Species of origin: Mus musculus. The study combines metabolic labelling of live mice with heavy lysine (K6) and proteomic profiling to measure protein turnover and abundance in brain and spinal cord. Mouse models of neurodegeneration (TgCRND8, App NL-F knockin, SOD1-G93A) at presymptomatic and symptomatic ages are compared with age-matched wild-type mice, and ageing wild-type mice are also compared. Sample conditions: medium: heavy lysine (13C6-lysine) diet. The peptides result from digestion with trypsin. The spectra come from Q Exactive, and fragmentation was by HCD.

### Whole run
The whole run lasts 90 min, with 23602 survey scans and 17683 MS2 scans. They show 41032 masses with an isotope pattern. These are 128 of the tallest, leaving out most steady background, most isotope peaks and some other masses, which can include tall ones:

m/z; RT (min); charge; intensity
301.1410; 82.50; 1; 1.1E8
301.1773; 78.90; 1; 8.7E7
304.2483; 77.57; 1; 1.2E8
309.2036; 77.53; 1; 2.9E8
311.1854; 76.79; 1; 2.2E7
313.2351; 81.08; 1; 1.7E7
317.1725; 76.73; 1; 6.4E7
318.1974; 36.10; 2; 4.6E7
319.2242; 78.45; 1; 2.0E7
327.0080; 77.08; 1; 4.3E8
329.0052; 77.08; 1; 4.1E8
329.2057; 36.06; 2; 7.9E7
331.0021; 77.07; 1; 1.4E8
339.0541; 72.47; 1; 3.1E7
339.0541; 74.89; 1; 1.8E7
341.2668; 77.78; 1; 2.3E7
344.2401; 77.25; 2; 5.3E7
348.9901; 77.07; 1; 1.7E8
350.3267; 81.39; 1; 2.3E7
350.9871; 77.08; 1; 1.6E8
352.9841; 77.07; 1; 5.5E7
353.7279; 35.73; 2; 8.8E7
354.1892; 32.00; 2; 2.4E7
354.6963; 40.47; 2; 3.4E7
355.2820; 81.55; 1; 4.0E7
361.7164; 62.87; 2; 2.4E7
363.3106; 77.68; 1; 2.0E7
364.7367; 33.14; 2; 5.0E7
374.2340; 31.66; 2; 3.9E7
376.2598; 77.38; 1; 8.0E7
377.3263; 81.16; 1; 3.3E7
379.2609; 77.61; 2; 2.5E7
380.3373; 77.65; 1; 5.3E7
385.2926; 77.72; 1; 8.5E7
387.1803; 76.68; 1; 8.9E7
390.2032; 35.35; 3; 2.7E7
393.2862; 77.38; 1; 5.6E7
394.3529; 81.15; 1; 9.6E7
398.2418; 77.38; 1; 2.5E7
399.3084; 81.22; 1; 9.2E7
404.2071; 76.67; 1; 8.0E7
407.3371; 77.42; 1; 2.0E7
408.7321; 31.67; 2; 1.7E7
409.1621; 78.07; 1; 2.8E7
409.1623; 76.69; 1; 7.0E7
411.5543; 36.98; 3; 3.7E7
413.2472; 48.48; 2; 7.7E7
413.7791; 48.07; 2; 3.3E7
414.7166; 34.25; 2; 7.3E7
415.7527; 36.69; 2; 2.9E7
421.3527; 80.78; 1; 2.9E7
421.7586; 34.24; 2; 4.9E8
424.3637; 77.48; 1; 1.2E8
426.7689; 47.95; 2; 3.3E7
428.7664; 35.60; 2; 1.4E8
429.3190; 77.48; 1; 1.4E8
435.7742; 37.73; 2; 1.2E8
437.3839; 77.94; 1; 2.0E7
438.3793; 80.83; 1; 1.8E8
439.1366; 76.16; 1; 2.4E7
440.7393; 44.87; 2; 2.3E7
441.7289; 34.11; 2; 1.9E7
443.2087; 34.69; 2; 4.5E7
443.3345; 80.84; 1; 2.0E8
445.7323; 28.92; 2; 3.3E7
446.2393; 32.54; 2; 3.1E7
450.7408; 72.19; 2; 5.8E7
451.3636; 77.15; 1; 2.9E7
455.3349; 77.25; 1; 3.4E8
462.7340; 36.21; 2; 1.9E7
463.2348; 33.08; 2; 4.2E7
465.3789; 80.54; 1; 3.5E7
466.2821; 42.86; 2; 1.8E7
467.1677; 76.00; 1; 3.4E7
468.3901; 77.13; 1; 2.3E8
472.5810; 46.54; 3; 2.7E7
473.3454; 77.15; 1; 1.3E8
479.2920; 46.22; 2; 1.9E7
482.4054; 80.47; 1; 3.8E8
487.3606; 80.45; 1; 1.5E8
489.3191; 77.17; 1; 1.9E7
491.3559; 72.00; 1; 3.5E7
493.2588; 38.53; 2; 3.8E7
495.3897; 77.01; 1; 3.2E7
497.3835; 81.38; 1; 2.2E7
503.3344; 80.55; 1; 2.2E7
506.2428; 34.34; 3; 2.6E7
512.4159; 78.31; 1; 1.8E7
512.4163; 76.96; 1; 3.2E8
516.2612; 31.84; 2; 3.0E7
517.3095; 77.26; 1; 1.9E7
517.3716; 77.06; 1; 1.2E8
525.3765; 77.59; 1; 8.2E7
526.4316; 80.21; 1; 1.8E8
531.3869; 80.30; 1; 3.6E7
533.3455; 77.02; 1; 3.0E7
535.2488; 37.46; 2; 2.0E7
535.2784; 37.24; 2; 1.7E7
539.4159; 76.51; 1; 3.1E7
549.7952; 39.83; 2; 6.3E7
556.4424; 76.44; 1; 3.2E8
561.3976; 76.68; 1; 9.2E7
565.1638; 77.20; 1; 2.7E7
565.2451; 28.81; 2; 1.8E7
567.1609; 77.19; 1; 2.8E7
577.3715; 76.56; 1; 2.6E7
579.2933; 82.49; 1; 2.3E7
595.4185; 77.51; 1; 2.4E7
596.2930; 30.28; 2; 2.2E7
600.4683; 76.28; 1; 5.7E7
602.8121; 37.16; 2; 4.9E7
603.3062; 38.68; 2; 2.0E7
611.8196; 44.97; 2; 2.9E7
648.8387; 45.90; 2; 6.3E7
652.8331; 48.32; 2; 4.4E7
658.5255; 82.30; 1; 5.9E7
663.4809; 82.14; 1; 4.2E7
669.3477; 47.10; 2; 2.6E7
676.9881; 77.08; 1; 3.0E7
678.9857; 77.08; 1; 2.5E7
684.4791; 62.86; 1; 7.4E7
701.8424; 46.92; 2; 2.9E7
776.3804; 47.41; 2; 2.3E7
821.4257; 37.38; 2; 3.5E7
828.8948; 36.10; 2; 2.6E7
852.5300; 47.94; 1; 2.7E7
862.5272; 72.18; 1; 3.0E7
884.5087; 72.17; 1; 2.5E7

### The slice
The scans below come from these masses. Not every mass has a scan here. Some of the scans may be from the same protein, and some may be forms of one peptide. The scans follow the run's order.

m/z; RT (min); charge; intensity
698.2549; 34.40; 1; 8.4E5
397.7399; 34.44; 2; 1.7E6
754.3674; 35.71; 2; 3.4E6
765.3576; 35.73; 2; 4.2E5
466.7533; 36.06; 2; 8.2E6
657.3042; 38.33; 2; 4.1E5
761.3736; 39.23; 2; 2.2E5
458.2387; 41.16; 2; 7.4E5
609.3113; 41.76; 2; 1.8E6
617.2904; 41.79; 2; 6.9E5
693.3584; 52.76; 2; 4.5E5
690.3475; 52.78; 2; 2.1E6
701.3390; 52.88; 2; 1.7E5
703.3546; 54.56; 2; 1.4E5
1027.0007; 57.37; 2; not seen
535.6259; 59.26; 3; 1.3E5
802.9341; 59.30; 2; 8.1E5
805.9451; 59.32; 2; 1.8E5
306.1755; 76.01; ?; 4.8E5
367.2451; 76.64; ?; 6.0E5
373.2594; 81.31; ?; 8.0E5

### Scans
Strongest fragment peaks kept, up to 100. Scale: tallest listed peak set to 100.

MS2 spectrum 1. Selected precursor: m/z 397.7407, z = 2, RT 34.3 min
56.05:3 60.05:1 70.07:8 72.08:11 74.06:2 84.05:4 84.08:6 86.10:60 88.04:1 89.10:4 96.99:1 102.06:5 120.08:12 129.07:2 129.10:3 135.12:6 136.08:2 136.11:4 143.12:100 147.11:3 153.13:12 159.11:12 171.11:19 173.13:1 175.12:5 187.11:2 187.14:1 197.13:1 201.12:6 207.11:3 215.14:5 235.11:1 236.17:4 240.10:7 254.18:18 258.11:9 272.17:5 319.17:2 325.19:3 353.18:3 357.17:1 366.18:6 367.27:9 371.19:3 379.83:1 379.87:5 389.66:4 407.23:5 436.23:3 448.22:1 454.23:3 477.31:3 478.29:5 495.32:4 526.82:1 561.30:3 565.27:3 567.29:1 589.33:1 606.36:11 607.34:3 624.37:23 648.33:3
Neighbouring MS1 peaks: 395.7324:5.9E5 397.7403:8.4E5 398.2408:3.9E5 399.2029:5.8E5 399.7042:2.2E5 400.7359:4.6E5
Possible peptides:
  GLEQLTK[Label:13C(6)], very high
Source protein: 1-phosphatidylinositol 4,5-bisphosphate phosphodiesterase beta-1 (Plcb1, Q9Z1B3)
Annotated peaks: 74.06 is imm T, 84.05 is imm E-18, 86.10 is imm L/I, 102.06 is imm E, 135.12 is y1-18, 136.11 is y1-17, 143.12 is a2, 153.13 is y1, 171.11 is b2, 187.14 is internal-LT-28, 197.13 is internal-LT-18, 215.14 is internal-LT, 236.17 is y2-18, 240.10 is internal-EQ-18, 254.18 is y2, 258.11 is internal-EQ, 353.18 is internal-LEQ-18, 367.27 is y3, 371.19 is internal-LEQ, 477.31 is y4-18, 478.29 is y4-17, 495.32 is y4, 606.36 is y5-18, 607.34 is y5-17, 624.37 is y5

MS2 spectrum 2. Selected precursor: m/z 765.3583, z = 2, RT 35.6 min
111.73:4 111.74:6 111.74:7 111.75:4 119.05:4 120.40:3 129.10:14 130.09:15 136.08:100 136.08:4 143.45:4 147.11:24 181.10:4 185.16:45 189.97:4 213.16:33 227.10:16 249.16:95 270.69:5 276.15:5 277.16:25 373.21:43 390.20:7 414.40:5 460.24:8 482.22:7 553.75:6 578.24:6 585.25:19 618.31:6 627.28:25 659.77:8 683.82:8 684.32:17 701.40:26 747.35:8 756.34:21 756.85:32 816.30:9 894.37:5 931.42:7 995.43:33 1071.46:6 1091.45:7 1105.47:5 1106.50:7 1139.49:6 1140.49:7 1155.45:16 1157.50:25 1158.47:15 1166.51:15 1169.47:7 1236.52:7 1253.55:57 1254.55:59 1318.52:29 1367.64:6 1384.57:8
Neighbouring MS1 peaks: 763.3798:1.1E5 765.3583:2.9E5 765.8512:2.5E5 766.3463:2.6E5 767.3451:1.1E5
Possible peptides:
  YLSGEENGVVSPEK, carrying a sodium ion in place of a proton (+21.982 Da) at an undetermined site, high
Source protein: 1-phosphatidylinositol 4,5-bisphosphate phosphodiesterase beta-1 (Plcb1, Q9Z1B3)
Annotated peaks: 129.10 is y1-18, 130.09 is y1-17, 136.08 is imm Y, 147.11 is y1, 227.10 is internal-PE, 249.16 is a2, 276.15 is y2, 277.16 is b2, 373.21 is y3, 460.24 is y4, 627.28 is y12^2, 683.82 is y13^2, 756.34 is precursor-18^2, 756.85 is precursor-17^2, 1139.49 is b11-18, 1140.49 is b11-17, 1157.50 is b11, 1166.51 is y11, 1236.52 is y12-17, 1253.55 is y12, 1254.55 is b12

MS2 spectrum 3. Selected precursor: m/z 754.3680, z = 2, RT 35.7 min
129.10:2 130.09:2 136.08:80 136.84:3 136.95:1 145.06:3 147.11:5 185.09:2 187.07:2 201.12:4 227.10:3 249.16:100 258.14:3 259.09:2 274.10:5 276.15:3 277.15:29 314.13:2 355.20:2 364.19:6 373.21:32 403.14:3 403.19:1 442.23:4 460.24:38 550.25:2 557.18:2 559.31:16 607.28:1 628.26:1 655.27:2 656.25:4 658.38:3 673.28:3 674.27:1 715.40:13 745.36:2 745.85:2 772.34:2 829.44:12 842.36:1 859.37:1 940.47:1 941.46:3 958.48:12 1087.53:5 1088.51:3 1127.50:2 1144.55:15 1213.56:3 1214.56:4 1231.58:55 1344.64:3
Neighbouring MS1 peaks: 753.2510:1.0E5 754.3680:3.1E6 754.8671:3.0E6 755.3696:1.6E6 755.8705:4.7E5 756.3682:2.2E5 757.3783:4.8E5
Compared with scan 2, the neutral mass is about 21.98 Da lighter. Recurring here: scan 2's b2, y1, y2, y3 and y4. Moved by the same mass: that scan's y11 to 1144.55, y12 to 1231.58.
Possible peptides:
  YLSGEENGVVSPEK, very high
Source protein: 1-phosphatidylinositol 4,5-bisphosphate phosphodiesterase beta-1 (Plcb1, Q9Z1B3)
Annotated peaks: 129.10 is y1-18, 130.09 is y1-17, 136.08 is imm Y, 145.06 is internal-SG, 147.11 is y1, 185.09 is internal-SP, 187.07 is internal-GE, 201.12 is internal-LS, 227.10 is internal-PE, 249.16 is a2, 258.14 is y2-18, 259.09 is internal-EE, 274.10 is internal-SGE, 276.15 is y2, 277.15 is b2, 314.13 is internal-SPE, 355.20 is y3-18, 364.19 is b3, 373.21 is y3, 403.14 is internal-SGEE, 403.19 is b4-18, 442.23 is y4-18, 460.24 is y4, 550.25 is b5, 559.31 is y5, 658.38 is y6, 715.40 is y7, 745.36 is precursor-18^2, 745.85 is precursor-17^2, 829.44 is y8, 940.47 is y9-18, 941.46 is y9-17, 958.48 is y9, 1087.53 is y10, 1144.55 is y11, 1213.56 is y12-18, 1214.56 is b12-18, 1231.58 is y12

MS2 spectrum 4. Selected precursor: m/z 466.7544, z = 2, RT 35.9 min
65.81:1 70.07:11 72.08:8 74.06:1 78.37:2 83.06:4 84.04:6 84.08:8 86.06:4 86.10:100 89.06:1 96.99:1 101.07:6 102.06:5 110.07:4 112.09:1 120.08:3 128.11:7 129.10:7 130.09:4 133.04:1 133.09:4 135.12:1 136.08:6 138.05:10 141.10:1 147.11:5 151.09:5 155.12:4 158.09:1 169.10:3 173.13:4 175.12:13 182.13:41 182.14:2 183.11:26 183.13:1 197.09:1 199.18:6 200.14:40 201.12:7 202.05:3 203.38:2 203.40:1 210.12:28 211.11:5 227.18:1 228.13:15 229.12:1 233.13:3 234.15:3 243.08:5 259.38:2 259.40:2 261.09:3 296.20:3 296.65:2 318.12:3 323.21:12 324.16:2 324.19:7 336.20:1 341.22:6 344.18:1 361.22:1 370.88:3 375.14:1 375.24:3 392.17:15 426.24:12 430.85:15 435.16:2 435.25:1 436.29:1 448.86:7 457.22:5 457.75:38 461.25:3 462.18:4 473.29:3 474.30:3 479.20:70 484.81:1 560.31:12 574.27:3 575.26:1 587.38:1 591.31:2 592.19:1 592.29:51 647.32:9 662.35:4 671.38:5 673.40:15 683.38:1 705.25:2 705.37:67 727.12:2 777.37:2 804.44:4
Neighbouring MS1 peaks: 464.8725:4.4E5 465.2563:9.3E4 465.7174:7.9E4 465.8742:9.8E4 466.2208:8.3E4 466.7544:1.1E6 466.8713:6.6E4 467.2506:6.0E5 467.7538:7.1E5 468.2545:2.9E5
Possible peptides:
  QVLLSGC[Carbamidomethyl]R, very high
Source protein: 1-phosphatidylinositol 4,5-bisphosphate phosphodiesterase beta-1 (Plcb1, Q9Z1B3) (or a close relative)
Annotated peaks: 72.08 is imm V, 84.04 is imm Q-17, 86.10 is imm L/I, 101.07 is a1, 112.09 is imm R-17, 133.04 is imm C(cam), 158.09 is y1-17, 173.13 is internal-LS-28, 175.12 is y1, 183.11 is internal-LS-18, 199.18 is internal-LL-28, 200.14 is a2, 201.12 is internal-LS, 210.12 is b2-18, 211.11 is b2-17, 227.18 is internal-LL, 228.13 is b2, 296.65 is y5^2, 318.12 is y2-17, 323.21 is b3-18, 324.19 is b3-17, 341.22 is b3, 344.18 is y6-18^2, 375.14 is y3-17, 392.17 is y3, 436.29 is b4-18, 457.75 is precursor-18^2, 462.18 is y4-17, 479.20 is y4, 574.27 is y5-18, 575.26 is y5-17, 592.29 is y5, 705.37 is y6, 804.44 is y7

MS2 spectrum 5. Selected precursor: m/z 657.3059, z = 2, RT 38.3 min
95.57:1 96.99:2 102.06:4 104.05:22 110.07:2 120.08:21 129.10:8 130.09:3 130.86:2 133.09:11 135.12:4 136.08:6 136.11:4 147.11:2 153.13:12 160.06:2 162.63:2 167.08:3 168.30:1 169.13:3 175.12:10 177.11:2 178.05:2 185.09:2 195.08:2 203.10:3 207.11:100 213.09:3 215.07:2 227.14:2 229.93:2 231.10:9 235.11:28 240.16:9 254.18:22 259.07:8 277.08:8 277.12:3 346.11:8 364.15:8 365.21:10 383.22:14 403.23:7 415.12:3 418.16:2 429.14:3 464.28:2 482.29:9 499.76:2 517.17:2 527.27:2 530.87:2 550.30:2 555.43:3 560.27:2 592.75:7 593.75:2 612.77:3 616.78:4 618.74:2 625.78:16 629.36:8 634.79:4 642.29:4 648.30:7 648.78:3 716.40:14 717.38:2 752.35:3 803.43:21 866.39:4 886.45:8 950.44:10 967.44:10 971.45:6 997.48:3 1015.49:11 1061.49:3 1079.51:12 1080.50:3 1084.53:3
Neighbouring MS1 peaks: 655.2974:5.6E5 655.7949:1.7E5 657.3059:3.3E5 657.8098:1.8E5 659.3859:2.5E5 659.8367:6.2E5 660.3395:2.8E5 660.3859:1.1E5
Possible peptides:
  SFEM[Oxidation]SSFVETK[Label:13C(6)], very high
Source protein: 1-phosphatidylinositol 4,5-bisphosphate phosphodiesterase beta-1 (Plcb1, Q9Z1B3)
Annotated peaks: 102.06 is imm E, 104.05 is imm M, 120.08 is imm F, 135.12 is y1-18, 136.11 is y1-17, 153.13 is y1, 203.10 is internal-ET-28, 207.11 is a2, 213.09 is internal-ET-18, 231.10 is internal-ET, 235.11 is b2, 254.18 is y2, 259.07 is internal-EM[Oxidation]-18, 277.08 is internal-EM[Oxidation], 277.12 is internal-FE, 364.15 is b3, 365.21 is y3-18, 383.22 is y3, 464.28 is y4-18, 482.29 is y4, 629.36 is y5, 648.30 is precursor-18^2, 716.40 is y6, 803.43 is y7, 950.44 is y8, 1015.49 is y9-64, 1061.49 is y9-18, 1079.51 is y9

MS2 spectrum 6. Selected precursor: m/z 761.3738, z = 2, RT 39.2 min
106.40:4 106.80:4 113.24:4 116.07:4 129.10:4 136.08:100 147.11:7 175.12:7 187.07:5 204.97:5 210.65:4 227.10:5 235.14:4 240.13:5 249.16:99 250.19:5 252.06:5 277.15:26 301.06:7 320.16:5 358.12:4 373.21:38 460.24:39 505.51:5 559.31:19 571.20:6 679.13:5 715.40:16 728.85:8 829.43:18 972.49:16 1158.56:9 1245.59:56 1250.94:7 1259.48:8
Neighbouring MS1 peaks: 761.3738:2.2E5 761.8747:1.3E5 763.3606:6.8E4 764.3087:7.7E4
Relative to scan 3, the neutral mass is about 14.01 Da heavier. Recurring here: scan 3's b2, y1, y3, y4, y5, y7 and y8. Shifted by that mass: scan 3's y9 to 972.49, y11 to 1158.56, y12 to 1245.59.
Possible peptides:
  YLSGEE[Methyl]NGVVSPEK, high
Source protein: 1-phosphatidylinositol 4,5-bisphosphate phosphodiesterase beta-1 (Plcb1, Q9Z1B3)
Annotated peaks: 129.10 is y1-18, 136.08 is imm Y, 147.11 is y1, 187.07 is internal-GE, 227.10 is internal-PE, 249.16 is a2, 277.15 is b2, 373.21 is y3, 460.24 is y4, 559.31 is y5, 715.40 is y7, 829.43 is y8, 972.49 is y9, 1158.56 is y11, 1245.59 is y12

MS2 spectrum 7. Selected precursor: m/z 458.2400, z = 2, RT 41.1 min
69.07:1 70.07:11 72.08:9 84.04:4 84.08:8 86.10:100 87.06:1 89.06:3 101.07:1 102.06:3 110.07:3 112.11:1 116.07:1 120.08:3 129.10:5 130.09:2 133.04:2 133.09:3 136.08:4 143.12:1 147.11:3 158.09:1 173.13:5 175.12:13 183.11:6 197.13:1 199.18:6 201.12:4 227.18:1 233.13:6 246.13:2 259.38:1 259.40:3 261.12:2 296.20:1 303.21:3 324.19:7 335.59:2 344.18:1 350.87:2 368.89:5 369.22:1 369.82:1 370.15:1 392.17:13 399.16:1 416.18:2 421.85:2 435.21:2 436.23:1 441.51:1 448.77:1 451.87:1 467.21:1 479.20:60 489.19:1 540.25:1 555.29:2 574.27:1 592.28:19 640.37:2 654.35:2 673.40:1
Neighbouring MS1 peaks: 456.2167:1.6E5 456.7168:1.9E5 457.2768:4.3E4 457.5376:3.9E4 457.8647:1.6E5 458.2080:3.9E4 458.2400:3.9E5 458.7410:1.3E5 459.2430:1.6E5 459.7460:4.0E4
Relative to scan 4, the neutral mass is about 17.03 Da lighter. The peaks in common include scan 4's y1, y3, y4 and y5. Shifted by that mass: scan 4's b3 to 324.19.
Possible peptides:
  [Gln->pyro-Glu]-QVLLSGC[Carbamidomethyl]R, high
Source protein: 1-phosphatidylinositol 4,5-bisphosphate phosphodiesterase beta-1 (Plcb1, Q9Z1B3) (or a close relative)
Annotated peaks: 72.08 is imm V, 84.04 is a1, 86.10 is imm L/I, 101.07 is imm Q, 133.04 is imm C(cam), 158.09 is y1-17, 173.13 is internal-LS-28, 175.12 is y1, 183.11 is a2, 199.18 is internal-LL-28, 201.12 is internal-LS, 227.18 is internal-LL, 296.20 is a3, 324.19 is b3, 344.18 is y6-18^2, 392.17 is y3, 479.20 is y4, 592.28 is y5

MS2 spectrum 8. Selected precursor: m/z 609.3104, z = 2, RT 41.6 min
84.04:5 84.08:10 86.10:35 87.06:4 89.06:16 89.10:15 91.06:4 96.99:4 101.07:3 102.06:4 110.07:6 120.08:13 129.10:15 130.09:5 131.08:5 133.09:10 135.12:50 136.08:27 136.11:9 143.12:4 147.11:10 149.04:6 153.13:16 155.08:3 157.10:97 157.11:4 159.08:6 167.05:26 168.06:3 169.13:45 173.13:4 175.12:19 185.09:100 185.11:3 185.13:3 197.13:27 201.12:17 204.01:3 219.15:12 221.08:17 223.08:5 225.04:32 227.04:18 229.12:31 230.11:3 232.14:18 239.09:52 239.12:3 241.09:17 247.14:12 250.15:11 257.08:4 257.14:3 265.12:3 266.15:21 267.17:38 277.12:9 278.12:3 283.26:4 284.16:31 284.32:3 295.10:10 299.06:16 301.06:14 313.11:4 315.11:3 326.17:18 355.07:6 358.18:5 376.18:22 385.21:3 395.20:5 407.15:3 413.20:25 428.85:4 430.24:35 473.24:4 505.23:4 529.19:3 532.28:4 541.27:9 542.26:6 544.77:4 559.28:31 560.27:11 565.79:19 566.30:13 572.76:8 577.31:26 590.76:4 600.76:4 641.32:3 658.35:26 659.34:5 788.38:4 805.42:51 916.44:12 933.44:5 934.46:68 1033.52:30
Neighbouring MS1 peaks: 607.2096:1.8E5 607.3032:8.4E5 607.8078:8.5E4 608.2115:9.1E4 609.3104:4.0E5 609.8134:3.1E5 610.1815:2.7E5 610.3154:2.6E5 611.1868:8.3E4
Possible peptides:
  SPVEFVEYNK[Label:13C(6)], very high
Source protein: 1-phosphatidylinositol 4,5-bisphosphate phosphodiesterase beta-1 (Plcb1, Q9Z1B3)
Annotated peaks: 84.04 is imm E-18, 87.06 is imm N, 102.06 is imm E, 120.08 is imm F, 135.12 is y1-18, 136.08 is imm Y, 136.11 is y1-17, 153.13 is y1, 157.10 is a2, 169.13 is internal-PV-28, 185.09 is b2, 197.13 is internal-PV, 201.12 is internal-VE-28, 219.15 is internal-FV-28, 229.12 is internal-VE, 247.14 is internal-FV, 250.15 is y2-17, 266.15 is b3-18, 267.17 is y2, 277.12 is internal-EF, 284.16 is b3, 326.17 is internal-PVE, 358.18 is internal-VEF-18, 376.18 is internal-VEF, 385.21 is a4, 395.20 is b4-18, 407.15 is internal-EYN, 413.20 is b4, 430.24 is y3, 473.24 is internal-PVEF, 505.23 is internal-EFVE, 532.28 is a5, 541.27 is y4-18, 542.26 is b5-18, 559.28 is y4, 560.27 is b5, 565.79 is y9^2, 641.32 is b6-18, 658.35 is y5, 659.34 is b6, 788.38 is b7, 805.42 is y6, 916.44 is y7-18, 933.44 is b8-18, 934.46 is y7, 1033.52 is y8

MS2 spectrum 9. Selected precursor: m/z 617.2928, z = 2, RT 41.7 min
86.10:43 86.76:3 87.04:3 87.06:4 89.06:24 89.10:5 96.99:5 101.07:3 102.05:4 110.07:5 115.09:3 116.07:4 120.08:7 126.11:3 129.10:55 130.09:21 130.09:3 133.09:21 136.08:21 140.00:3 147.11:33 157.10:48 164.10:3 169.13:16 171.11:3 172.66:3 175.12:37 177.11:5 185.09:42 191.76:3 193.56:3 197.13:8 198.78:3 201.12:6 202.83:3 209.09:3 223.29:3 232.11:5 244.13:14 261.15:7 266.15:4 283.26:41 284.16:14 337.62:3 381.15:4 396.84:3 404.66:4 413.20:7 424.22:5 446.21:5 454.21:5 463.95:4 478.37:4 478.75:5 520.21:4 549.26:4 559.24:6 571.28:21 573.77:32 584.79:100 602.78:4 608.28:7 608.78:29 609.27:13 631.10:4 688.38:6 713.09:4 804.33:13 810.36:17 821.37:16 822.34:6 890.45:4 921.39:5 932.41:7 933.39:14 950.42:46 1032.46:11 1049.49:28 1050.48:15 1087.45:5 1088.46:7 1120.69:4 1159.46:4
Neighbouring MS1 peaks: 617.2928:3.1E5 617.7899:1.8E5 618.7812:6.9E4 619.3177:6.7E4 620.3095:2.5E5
Against scan 8, this peptide measures about 15.96 Da heavier. Recurring here: that scan's b2, b3 and b4. Moved by the same mass, divided by the ion's charge: that scan's y6 to 821.37, y7 to 950.42, y8 to 1049.49, y9^2 to 573.77.
Possible peptides:
  SPVEFVEYNK + a sodium ion in place of a proton (+21.982 Da) (site open), high
Source protein: 1-phosphatidylinositol 4,5-bisphosphate phosphodiesterase beta-1 (Plcb1, Q9Z1B3)
Annotated peaks: 87.06 is imm N, 102.05 is imm E, 120.08 is imm F, 129.10 is y1-18, 130.09 is y1-17, 136.08 is imm Y, 147.11 is y1, 157.10 is a2, 169.13 is internal-PV-28, 185.09 is b2, 197.13 is internal-PV, 244.13 is y2-17, 261.15 is y2, 266.15 is b3-18, 284.16 is b3, 413.20 is b4, 424.22 is y3, 573.77 is y9^2, 608.28 is precursor-18^2, 608.78 is precursor-17^2, 810.36 is b7, 821.37 is y6, 932.41 is y7-18, 933.39 is y7-17, 950.42 is y7, 1032.46 is y8-17, 1049.49 is y8, 1087.45 is b9

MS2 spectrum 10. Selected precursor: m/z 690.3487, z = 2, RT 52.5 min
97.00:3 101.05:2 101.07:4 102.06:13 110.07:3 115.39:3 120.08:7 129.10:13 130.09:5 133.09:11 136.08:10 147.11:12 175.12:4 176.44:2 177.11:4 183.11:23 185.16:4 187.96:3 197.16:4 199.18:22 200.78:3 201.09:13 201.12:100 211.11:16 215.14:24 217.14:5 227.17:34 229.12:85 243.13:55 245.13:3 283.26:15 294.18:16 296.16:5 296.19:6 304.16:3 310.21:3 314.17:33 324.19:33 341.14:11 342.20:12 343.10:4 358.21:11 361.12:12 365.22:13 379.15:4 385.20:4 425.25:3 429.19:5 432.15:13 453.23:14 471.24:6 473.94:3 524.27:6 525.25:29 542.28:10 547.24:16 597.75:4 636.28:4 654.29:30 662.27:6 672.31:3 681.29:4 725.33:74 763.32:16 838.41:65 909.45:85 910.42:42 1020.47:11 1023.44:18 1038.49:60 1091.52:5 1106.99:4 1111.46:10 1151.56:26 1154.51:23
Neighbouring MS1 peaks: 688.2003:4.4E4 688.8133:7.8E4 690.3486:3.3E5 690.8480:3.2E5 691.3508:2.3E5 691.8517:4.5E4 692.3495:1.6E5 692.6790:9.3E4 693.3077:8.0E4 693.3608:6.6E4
Possible peptides:
  EVIEAIAEC[Carbamidomethyl]AFK, very high
Source protein: 1-phosphatidylinositol 4,5-bisphosphate phosphodiesterase beta-1 (Plcb1, Q9Z1B3)
Annotated peaks: 102.06 is a1, 120.08 is imm F, 129.10 is y1-18, 130.09 is y1-17, 147.11 is y1, 201.09 is internal-EA, 201.12 is a2, 211.11 is b2-18, 215.14 is internal-IE-28, 229.12 is b2, 243.13 is internal-IE, 294.18 is y2, 314.17 is internal-IEA, 324.19 is b3-18, 342.20 is b3, 343.10 is internal-AEC[Carbamidomethyl]-18, 361.12 is internal-AEC[Carbamidomethyl], 365.22 is y3, 432.15 is internal-AEC[Carbamidomethyl]A, 453.23 is b4-18, 471.24 is b4, 524.27 is b5-18, 525.25 is y4, 542.28 is b5, 636.28 is y5-18, 654.29 is y5, 725.33 is y6, 838.41 is y7, 909.45 is y8, 1020.47 is y9-18, 1038.49 is y9, 1151.56 is y10
Probable second peptide in the scan: IIMLFTDGGEER [z=2] - 175.12 is y1, 227.17 is b2, 304.16 is y2, 358.21 is b3, 547.24 is y5, 763.32 is y7, 1154.51 is y10

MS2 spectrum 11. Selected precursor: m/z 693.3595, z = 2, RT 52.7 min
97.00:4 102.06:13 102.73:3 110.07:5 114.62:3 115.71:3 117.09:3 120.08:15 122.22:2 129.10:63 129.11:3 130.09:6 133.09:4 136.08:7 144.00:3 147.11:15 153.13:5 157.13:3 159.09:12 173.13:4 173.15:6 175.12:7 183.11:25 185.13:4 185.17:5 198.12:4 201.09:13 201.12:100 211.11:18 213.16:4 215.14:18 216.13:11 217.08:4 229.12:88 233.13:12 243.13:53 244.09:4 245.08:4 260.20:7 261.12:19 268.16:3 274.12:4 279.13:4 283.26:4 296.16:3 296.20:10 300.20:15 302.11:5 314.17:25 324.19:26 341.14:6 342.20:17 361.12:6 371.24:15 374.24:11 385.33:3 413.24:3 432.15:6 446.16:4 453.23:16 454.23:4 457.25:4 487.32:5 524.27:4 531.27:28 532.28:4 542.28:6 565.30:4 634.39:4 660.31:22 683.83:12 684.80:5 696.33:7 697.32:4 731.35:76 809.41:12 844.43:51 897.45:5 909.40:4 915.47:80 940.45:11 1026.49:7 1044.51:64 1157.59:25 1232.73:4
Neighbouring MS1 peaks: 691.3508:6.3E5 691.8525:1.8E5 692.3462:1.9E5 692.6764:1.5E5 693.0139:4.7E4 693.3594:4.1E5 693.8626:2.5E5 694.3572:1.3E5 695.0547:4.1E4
Relative to scan 10, this peptide measures about 6.02 Da heavier. Shared peaks include that scan's b2, b3 and b5. Moved by the same mass: scan 10's y1 to 153.13, y2 to 300.20, y3 to 371.24, y4 to 531.27, y5 to 660.31.
Possible peptides:
  EVIEAIAEC[Carbamidomethyl]AFK[Label:13C(6)], very high
Source protein: 1-phosphatidylinositol 4,5-bisphosphate phosphodiesterase beta-1 (Plcb1, Q9Z1B3)
Annotated peaks: 102.06 is a1, 120.08 is imm F, 153.13 is y1, 157.13 is internal-AI-28, 185.13 is internal-AI, 185.17 is internal-VI-28, 201.09 is internal-EA, 201.12 is a2, 211.11 is b2-18, 213.16 is internal-VI, 215.14 is internal-IE-28, 229.12 is b2, 243.13 is internal-IE, 296.16 is internal-IEA-18, 300.20 is y2, 314.17 is internal-IEA, 324.19 is b3-18, 342.20 is b3, 361.12 is internal-AEC[Carbamidomethyl], 371.24 is y3, 413.24 is internal-VIEA, 432.15 is internal-AEC[Carbamidomethyl]A, 453.23 is b4-18, 524.27 is b5-18, 531.27 is y4, 542.28 is b5, 660.31 is y5, 731.35 is y6, 844.43 is y7, 897.45 is y8-18, 915.47 is y8, 1026.49 is y9-18, 1044.51 is y9, 1157.59 is y10

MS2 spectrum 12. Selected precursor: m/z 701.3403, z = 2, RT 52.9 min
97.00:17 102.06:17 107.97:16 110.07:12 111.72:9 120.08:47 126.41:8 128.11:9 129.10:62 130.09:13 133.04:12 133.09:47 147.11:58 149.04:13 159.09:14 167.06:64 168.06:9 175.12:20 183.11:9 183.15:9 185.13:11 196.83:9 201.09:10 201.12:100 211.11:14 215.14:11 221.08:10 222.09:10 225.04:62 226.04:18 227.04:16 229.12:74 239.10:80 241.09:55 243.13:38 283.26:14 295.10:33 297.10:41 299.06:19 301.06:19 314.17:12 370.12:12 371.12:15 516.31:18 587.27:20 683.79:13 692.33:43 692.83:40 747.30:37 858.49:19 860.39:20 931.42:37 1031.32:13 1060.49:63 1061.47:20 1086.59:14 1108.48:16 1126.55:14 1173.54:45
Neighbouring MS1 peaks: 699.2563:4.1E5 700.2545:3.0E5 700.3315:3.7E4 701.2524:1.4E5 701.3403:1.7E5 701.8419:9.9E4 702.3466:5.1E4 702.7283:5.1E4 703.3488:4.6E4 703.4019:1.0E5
Relative to scan 10, the neutral mass is about 21.98 Da heavier. Shared peaks include scan 10's b2 and y1. Shifted by that mass: that scan's y6 to 747.30, y7 to 860.39, y8 to 931.42, y9 to 1060.49, y10 to 1173.54.
Possible peptides:
  EVIEAIAEC[Carbamidomethyl]AFK with a sodium ion in place of a proton (+21.982 Da); the site is not settled, high
Source protein: 1-phosphatidylinositol 4,5-bisphosphate phosphodiesterase beta-1 (Plcb1, Q9Z1B3)
Annotated peaks: 102.06 is a1, 120.08 is imm F, 129.10 is y1-18, 130.09 is y1-17, 133.04 is imm C(cam), 147.11 is y1, 201.09 is internal-EA, 201.12 is a2, 211.11 is b2-18, 215.14 is internal-IE-28, 229.12 is b2, 243.13 is internal-IE, 587.27 is y10^2, 692.33 is precursor-18^2, 692.83 is precursor-17^2, 747.30 is y6, 860.39 is y7, 931.42 is y8, 1060.49 is y9, 1108.48 is b10, 1173.54 is y10

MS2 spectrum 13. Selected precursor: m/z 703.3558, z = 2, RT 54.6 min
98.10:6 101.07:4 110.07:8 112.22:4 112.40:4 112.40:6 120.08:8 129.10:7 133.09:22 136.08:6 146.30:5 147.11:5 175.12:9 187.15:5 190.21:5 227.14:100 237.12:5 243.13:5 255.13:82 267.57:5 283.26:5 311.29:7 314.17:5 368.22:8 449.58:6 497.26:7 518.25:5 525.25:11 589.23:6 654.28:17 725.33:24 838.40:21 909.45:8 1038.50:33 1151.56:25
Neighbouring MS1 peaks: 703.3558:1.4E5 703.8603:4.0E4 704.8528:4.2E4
Relative to scan 10, this peptide measures about 26.01 Da heavier. Shared peaks include that scan's y1, y4, y5, y6, y7, y8, y9 and y10. Shifted by that mass: that scan's b2 to 255.13, b3 to 368.22, b4 to 497.26.
Possible peptides:
  [Delta:H(2)C(2)]-EVIEAIAEC[Carbamidomethyl]AFK, high
Source protein: 1-phosphatidylinositol 4,5-bisphosphate phosphodiesterase beta-1 (Plcb1, Q9Z1B3)
Annotated peaks: 120.08 is imm F, 129.10 is y1-18, 147.11 is y1, 227.14 is a2, 237.12 is b2-18, 243.13 is internal-IE, 255.13 is b2, 314.17 is internal-IEA, 368.22 is b3, 497.26 is b4, 525.25 is y4, 654.28 is y5, 725.33 is y6, 838.40 is y7, 909.45 is y8, 1038.50 is y9, 1151.56 is y10

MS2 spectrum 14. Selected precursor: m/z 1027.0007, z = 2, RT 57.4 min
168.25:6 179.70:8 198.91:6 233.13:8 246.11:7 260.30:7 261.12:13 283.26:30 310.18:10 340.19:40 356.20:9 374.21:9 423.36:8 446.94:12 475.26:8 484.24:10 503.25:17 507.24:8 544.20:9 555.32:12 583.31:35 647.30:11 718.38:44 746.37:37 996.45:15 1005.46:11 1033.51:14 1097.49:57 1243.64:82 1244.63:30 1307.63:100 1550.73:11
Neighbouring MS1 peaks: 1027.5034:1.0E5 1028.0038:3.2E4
Possible peptides:
  YPLESGVPLPSPM[Oxidation]DLMYK, low
  YPLESGVPLPSPMDLM[Oxidation]YK, low
These differ only in where the modification sits.
Source protein: 1-phosphatidylinositol 4,5-bisphosphate phosphodiesterase beta-1 (Plcb1, Q9Z1B3)
Annotated peaks for the leading candidate: 233.13 is a2, 261.12 is b2, 310.18 is y2, 340.19 is internal-PLE, 356.20 is b3-18, 374.21 is b3, 475.26 is a4, 484.24 is internal-PLESG, 503.25 is b4, 544.20 is internal-PSPM[Oxidation]D, 583.31 is internal-PLESGV, 647.30 is b6, 718.38 is a7, 746.37 is b7, 1097.49 is y9, 1243.64 is y11-64, 1307.63 is y11

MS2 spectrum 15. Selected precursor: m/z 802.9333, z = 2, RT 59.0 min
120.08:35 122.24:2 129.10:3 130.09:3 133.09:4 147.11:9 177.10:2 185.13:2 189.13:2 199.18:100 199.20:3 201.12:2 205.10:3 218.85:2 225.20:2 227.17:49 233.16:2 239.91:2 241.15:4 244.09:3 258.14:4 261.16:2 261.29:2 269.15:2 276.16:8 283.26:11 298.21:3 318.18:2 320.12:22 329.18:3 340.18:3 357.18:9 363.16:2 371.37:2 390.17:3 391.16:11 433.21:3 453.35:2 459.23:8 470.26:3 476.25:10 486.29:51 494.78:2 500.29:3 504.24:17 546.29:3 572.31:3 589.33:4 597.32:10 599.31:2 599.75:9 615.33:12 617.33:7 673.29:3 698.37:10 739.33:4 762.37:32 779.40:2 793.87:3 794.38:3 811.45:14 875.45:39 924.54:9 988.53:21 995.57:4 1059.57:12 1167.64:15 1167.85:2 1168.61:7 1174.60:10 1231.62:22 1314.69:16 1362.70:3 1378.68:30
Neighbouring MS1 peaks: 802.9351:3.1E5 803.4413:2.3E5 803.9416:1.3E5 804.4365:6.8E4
Possible peptides:
  LIFGDALLM[Oxidation]EPLEK, very high
Source protein: 1-phosphatidylinositol 4,5-bisphosphate phosphodiesterase beta-1 (Plcb1, Q9Z1B3)
Annotated peaks: 120.08 is imm F, 129.10 is y1-18, 130.09 is y1-17, 147.11 is y1, 177.10 is internal-FG-28, 185.13 is internal-AL, 199.18 is a2, 205.10 is internal-FG, 227.17 is b2, 233.16 is internal-IF-28, 244.09 is internal-GDA, 258.14 is y2-18, 261.16 is internal-IF, 276.16 is y2, 298.21 is internal-ALL, 318.18 is internal-IFG, 320.12 is internal-FGD, 340.18 is internal-EPL, 357.18 is internal-GDAL, 390.17 is internal-LM[Oxidation]E, 391.16 is internal-FGDA, 433.21 is internal-IFGD, 486.29 is y4, 494.78 is y8^2, 546.29 is b5, 589.33 is a6, 597.32 is y5-18, 599.31 is b6-18, 615.33 is y5, 617.33 is b6, 698.37 is y6-64, 762.37 is y6, 811.45 is y7-64, 875.45 is y7, 924.54 is y8-64, 988.53 is y8, 995.57 is y9-64, 1059.57 is y9, 1174.60 is y10, 1231.62 is y11, 1314.69 is y12-64, 1378.68 is y12

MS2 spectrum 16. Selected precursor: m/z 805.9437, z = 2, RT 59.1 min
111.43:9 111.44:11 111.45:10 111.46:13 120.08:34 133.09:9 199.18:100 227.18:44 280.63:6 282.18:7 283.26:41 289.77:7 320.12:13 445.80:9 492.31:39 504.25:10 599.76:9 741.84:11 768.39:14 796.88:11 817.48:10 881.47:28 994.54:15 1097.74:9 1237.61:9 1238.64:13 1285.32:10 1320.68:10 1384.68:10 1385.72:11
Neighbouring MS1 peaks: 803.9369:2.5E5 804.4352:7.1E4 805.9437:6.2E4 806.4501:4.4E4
Relative to scan 15, this peptide measures about 6.02 Da heavier. Recurring here: that scan's b2. Moved by the same mass: that scan's y2 to 282.18, y4 to 492.31, y6 to 768.39, y7 to 881.47, y8 to 994.54.
Possible peptides:
  LIFGDALLM[Oxidation]EPLEK[Label:13C(6)], high
Source protein: 1-phosphatidylinositol 4,5-bisphosphate phosphodiesterase beta-1 (Plcb1, Q9Z1B3)
Annotated peaks: 120.08 is imm F, 199.18 is a2, 227.18 is b2, 282.18 is y2, 320.12 is internal-FGD, 492.31 is y4, 768.39 is y6, 817.48 is y7-64, 881.47 is y7, 994.54 is y8

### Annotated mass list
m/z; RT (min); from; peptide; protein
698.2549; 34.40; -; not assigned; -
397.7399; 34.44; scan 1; GLEQLTK[Label:13C(6)]; Plcb1
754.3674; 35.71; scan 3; YLSGEENGVVSPEK; Plcb1
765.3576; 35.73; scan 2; YLSGEENGVVSPEK, carrying a sodium ion in place of a proton (+21.982 Da) at an undetermined site; Plcb1
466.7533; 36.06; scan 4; QVLLSGC[Carbamidomethyl]R; Plcb1 (or a close relative)
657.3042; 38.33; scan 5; SFEM[Oxidation]SSFVETK[Label:13C(6)]; Plcb1
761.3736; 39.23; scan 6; YLSGEE[Methyl]NGVVSPEK; Plcb1
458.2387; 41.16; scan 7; [Gln->pyro-Glu]-QVLLSGC[Carbamidomethyl]R; Plcb1 (or a close relative)
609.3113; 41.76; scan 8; SPVEFVEYNK[Label:13C(6)]; Plcb1
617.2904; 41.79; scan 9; SPVEFVEYNK with a sodium ion in place of a proton (+21.982 Da); the site is not settled; Plcb1
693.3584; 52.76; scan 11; EVIEAIAEC[Carbamidomethyl]AFK[Label:13C(6)]; Plcb1
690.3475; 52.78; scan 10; EVIEAIAEC[Carbamidomethyl]AFK; Plcb1
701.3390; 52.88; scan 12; EVIEAIAEC[Carbamidomethyl]AFK and a sodium ion in place of a proton (+21.982 Da), position not fixed by the fragments; Plcb1
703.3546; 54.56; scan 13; [Delta:H(2)C(2)]-EVIEAIAEC[Carbamidomethyl]AFK; Plcb1
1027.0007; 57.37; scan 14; YPLESGVPLPSPM[Oxidation]DLMYK (site uncertain); Plcb1
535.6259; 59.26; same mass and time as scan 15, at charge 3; LIFGDALLM[Oxidation]EPLEK; Plcb1
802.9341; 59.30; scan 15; LIFGDALLM[Oxidation]EPLEK; Plcb1
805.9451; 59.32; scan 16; LIFGDALLM[Oxidation]EPLEK[Label:13C(6)]; Plcb1
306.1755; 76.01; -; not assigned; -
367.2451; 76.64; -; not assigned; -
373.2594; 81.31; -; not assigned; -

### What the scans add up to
- Scans 1, 2, 3, 4, 5, 6, 7, 8, 9, 10, 11, 12, 13, 14, 15 and 16: 8 peptides of 1-phosphatidylinositol 4,5-bisphosphate phosphodiesterase beta-1 (Plcb1, Q9Z1B3). These scans cover residues 298-311, 351-358, 390-401, 430-461 and 564-591 of its 1216 residues. 1 of the peptides could also come from a close relative.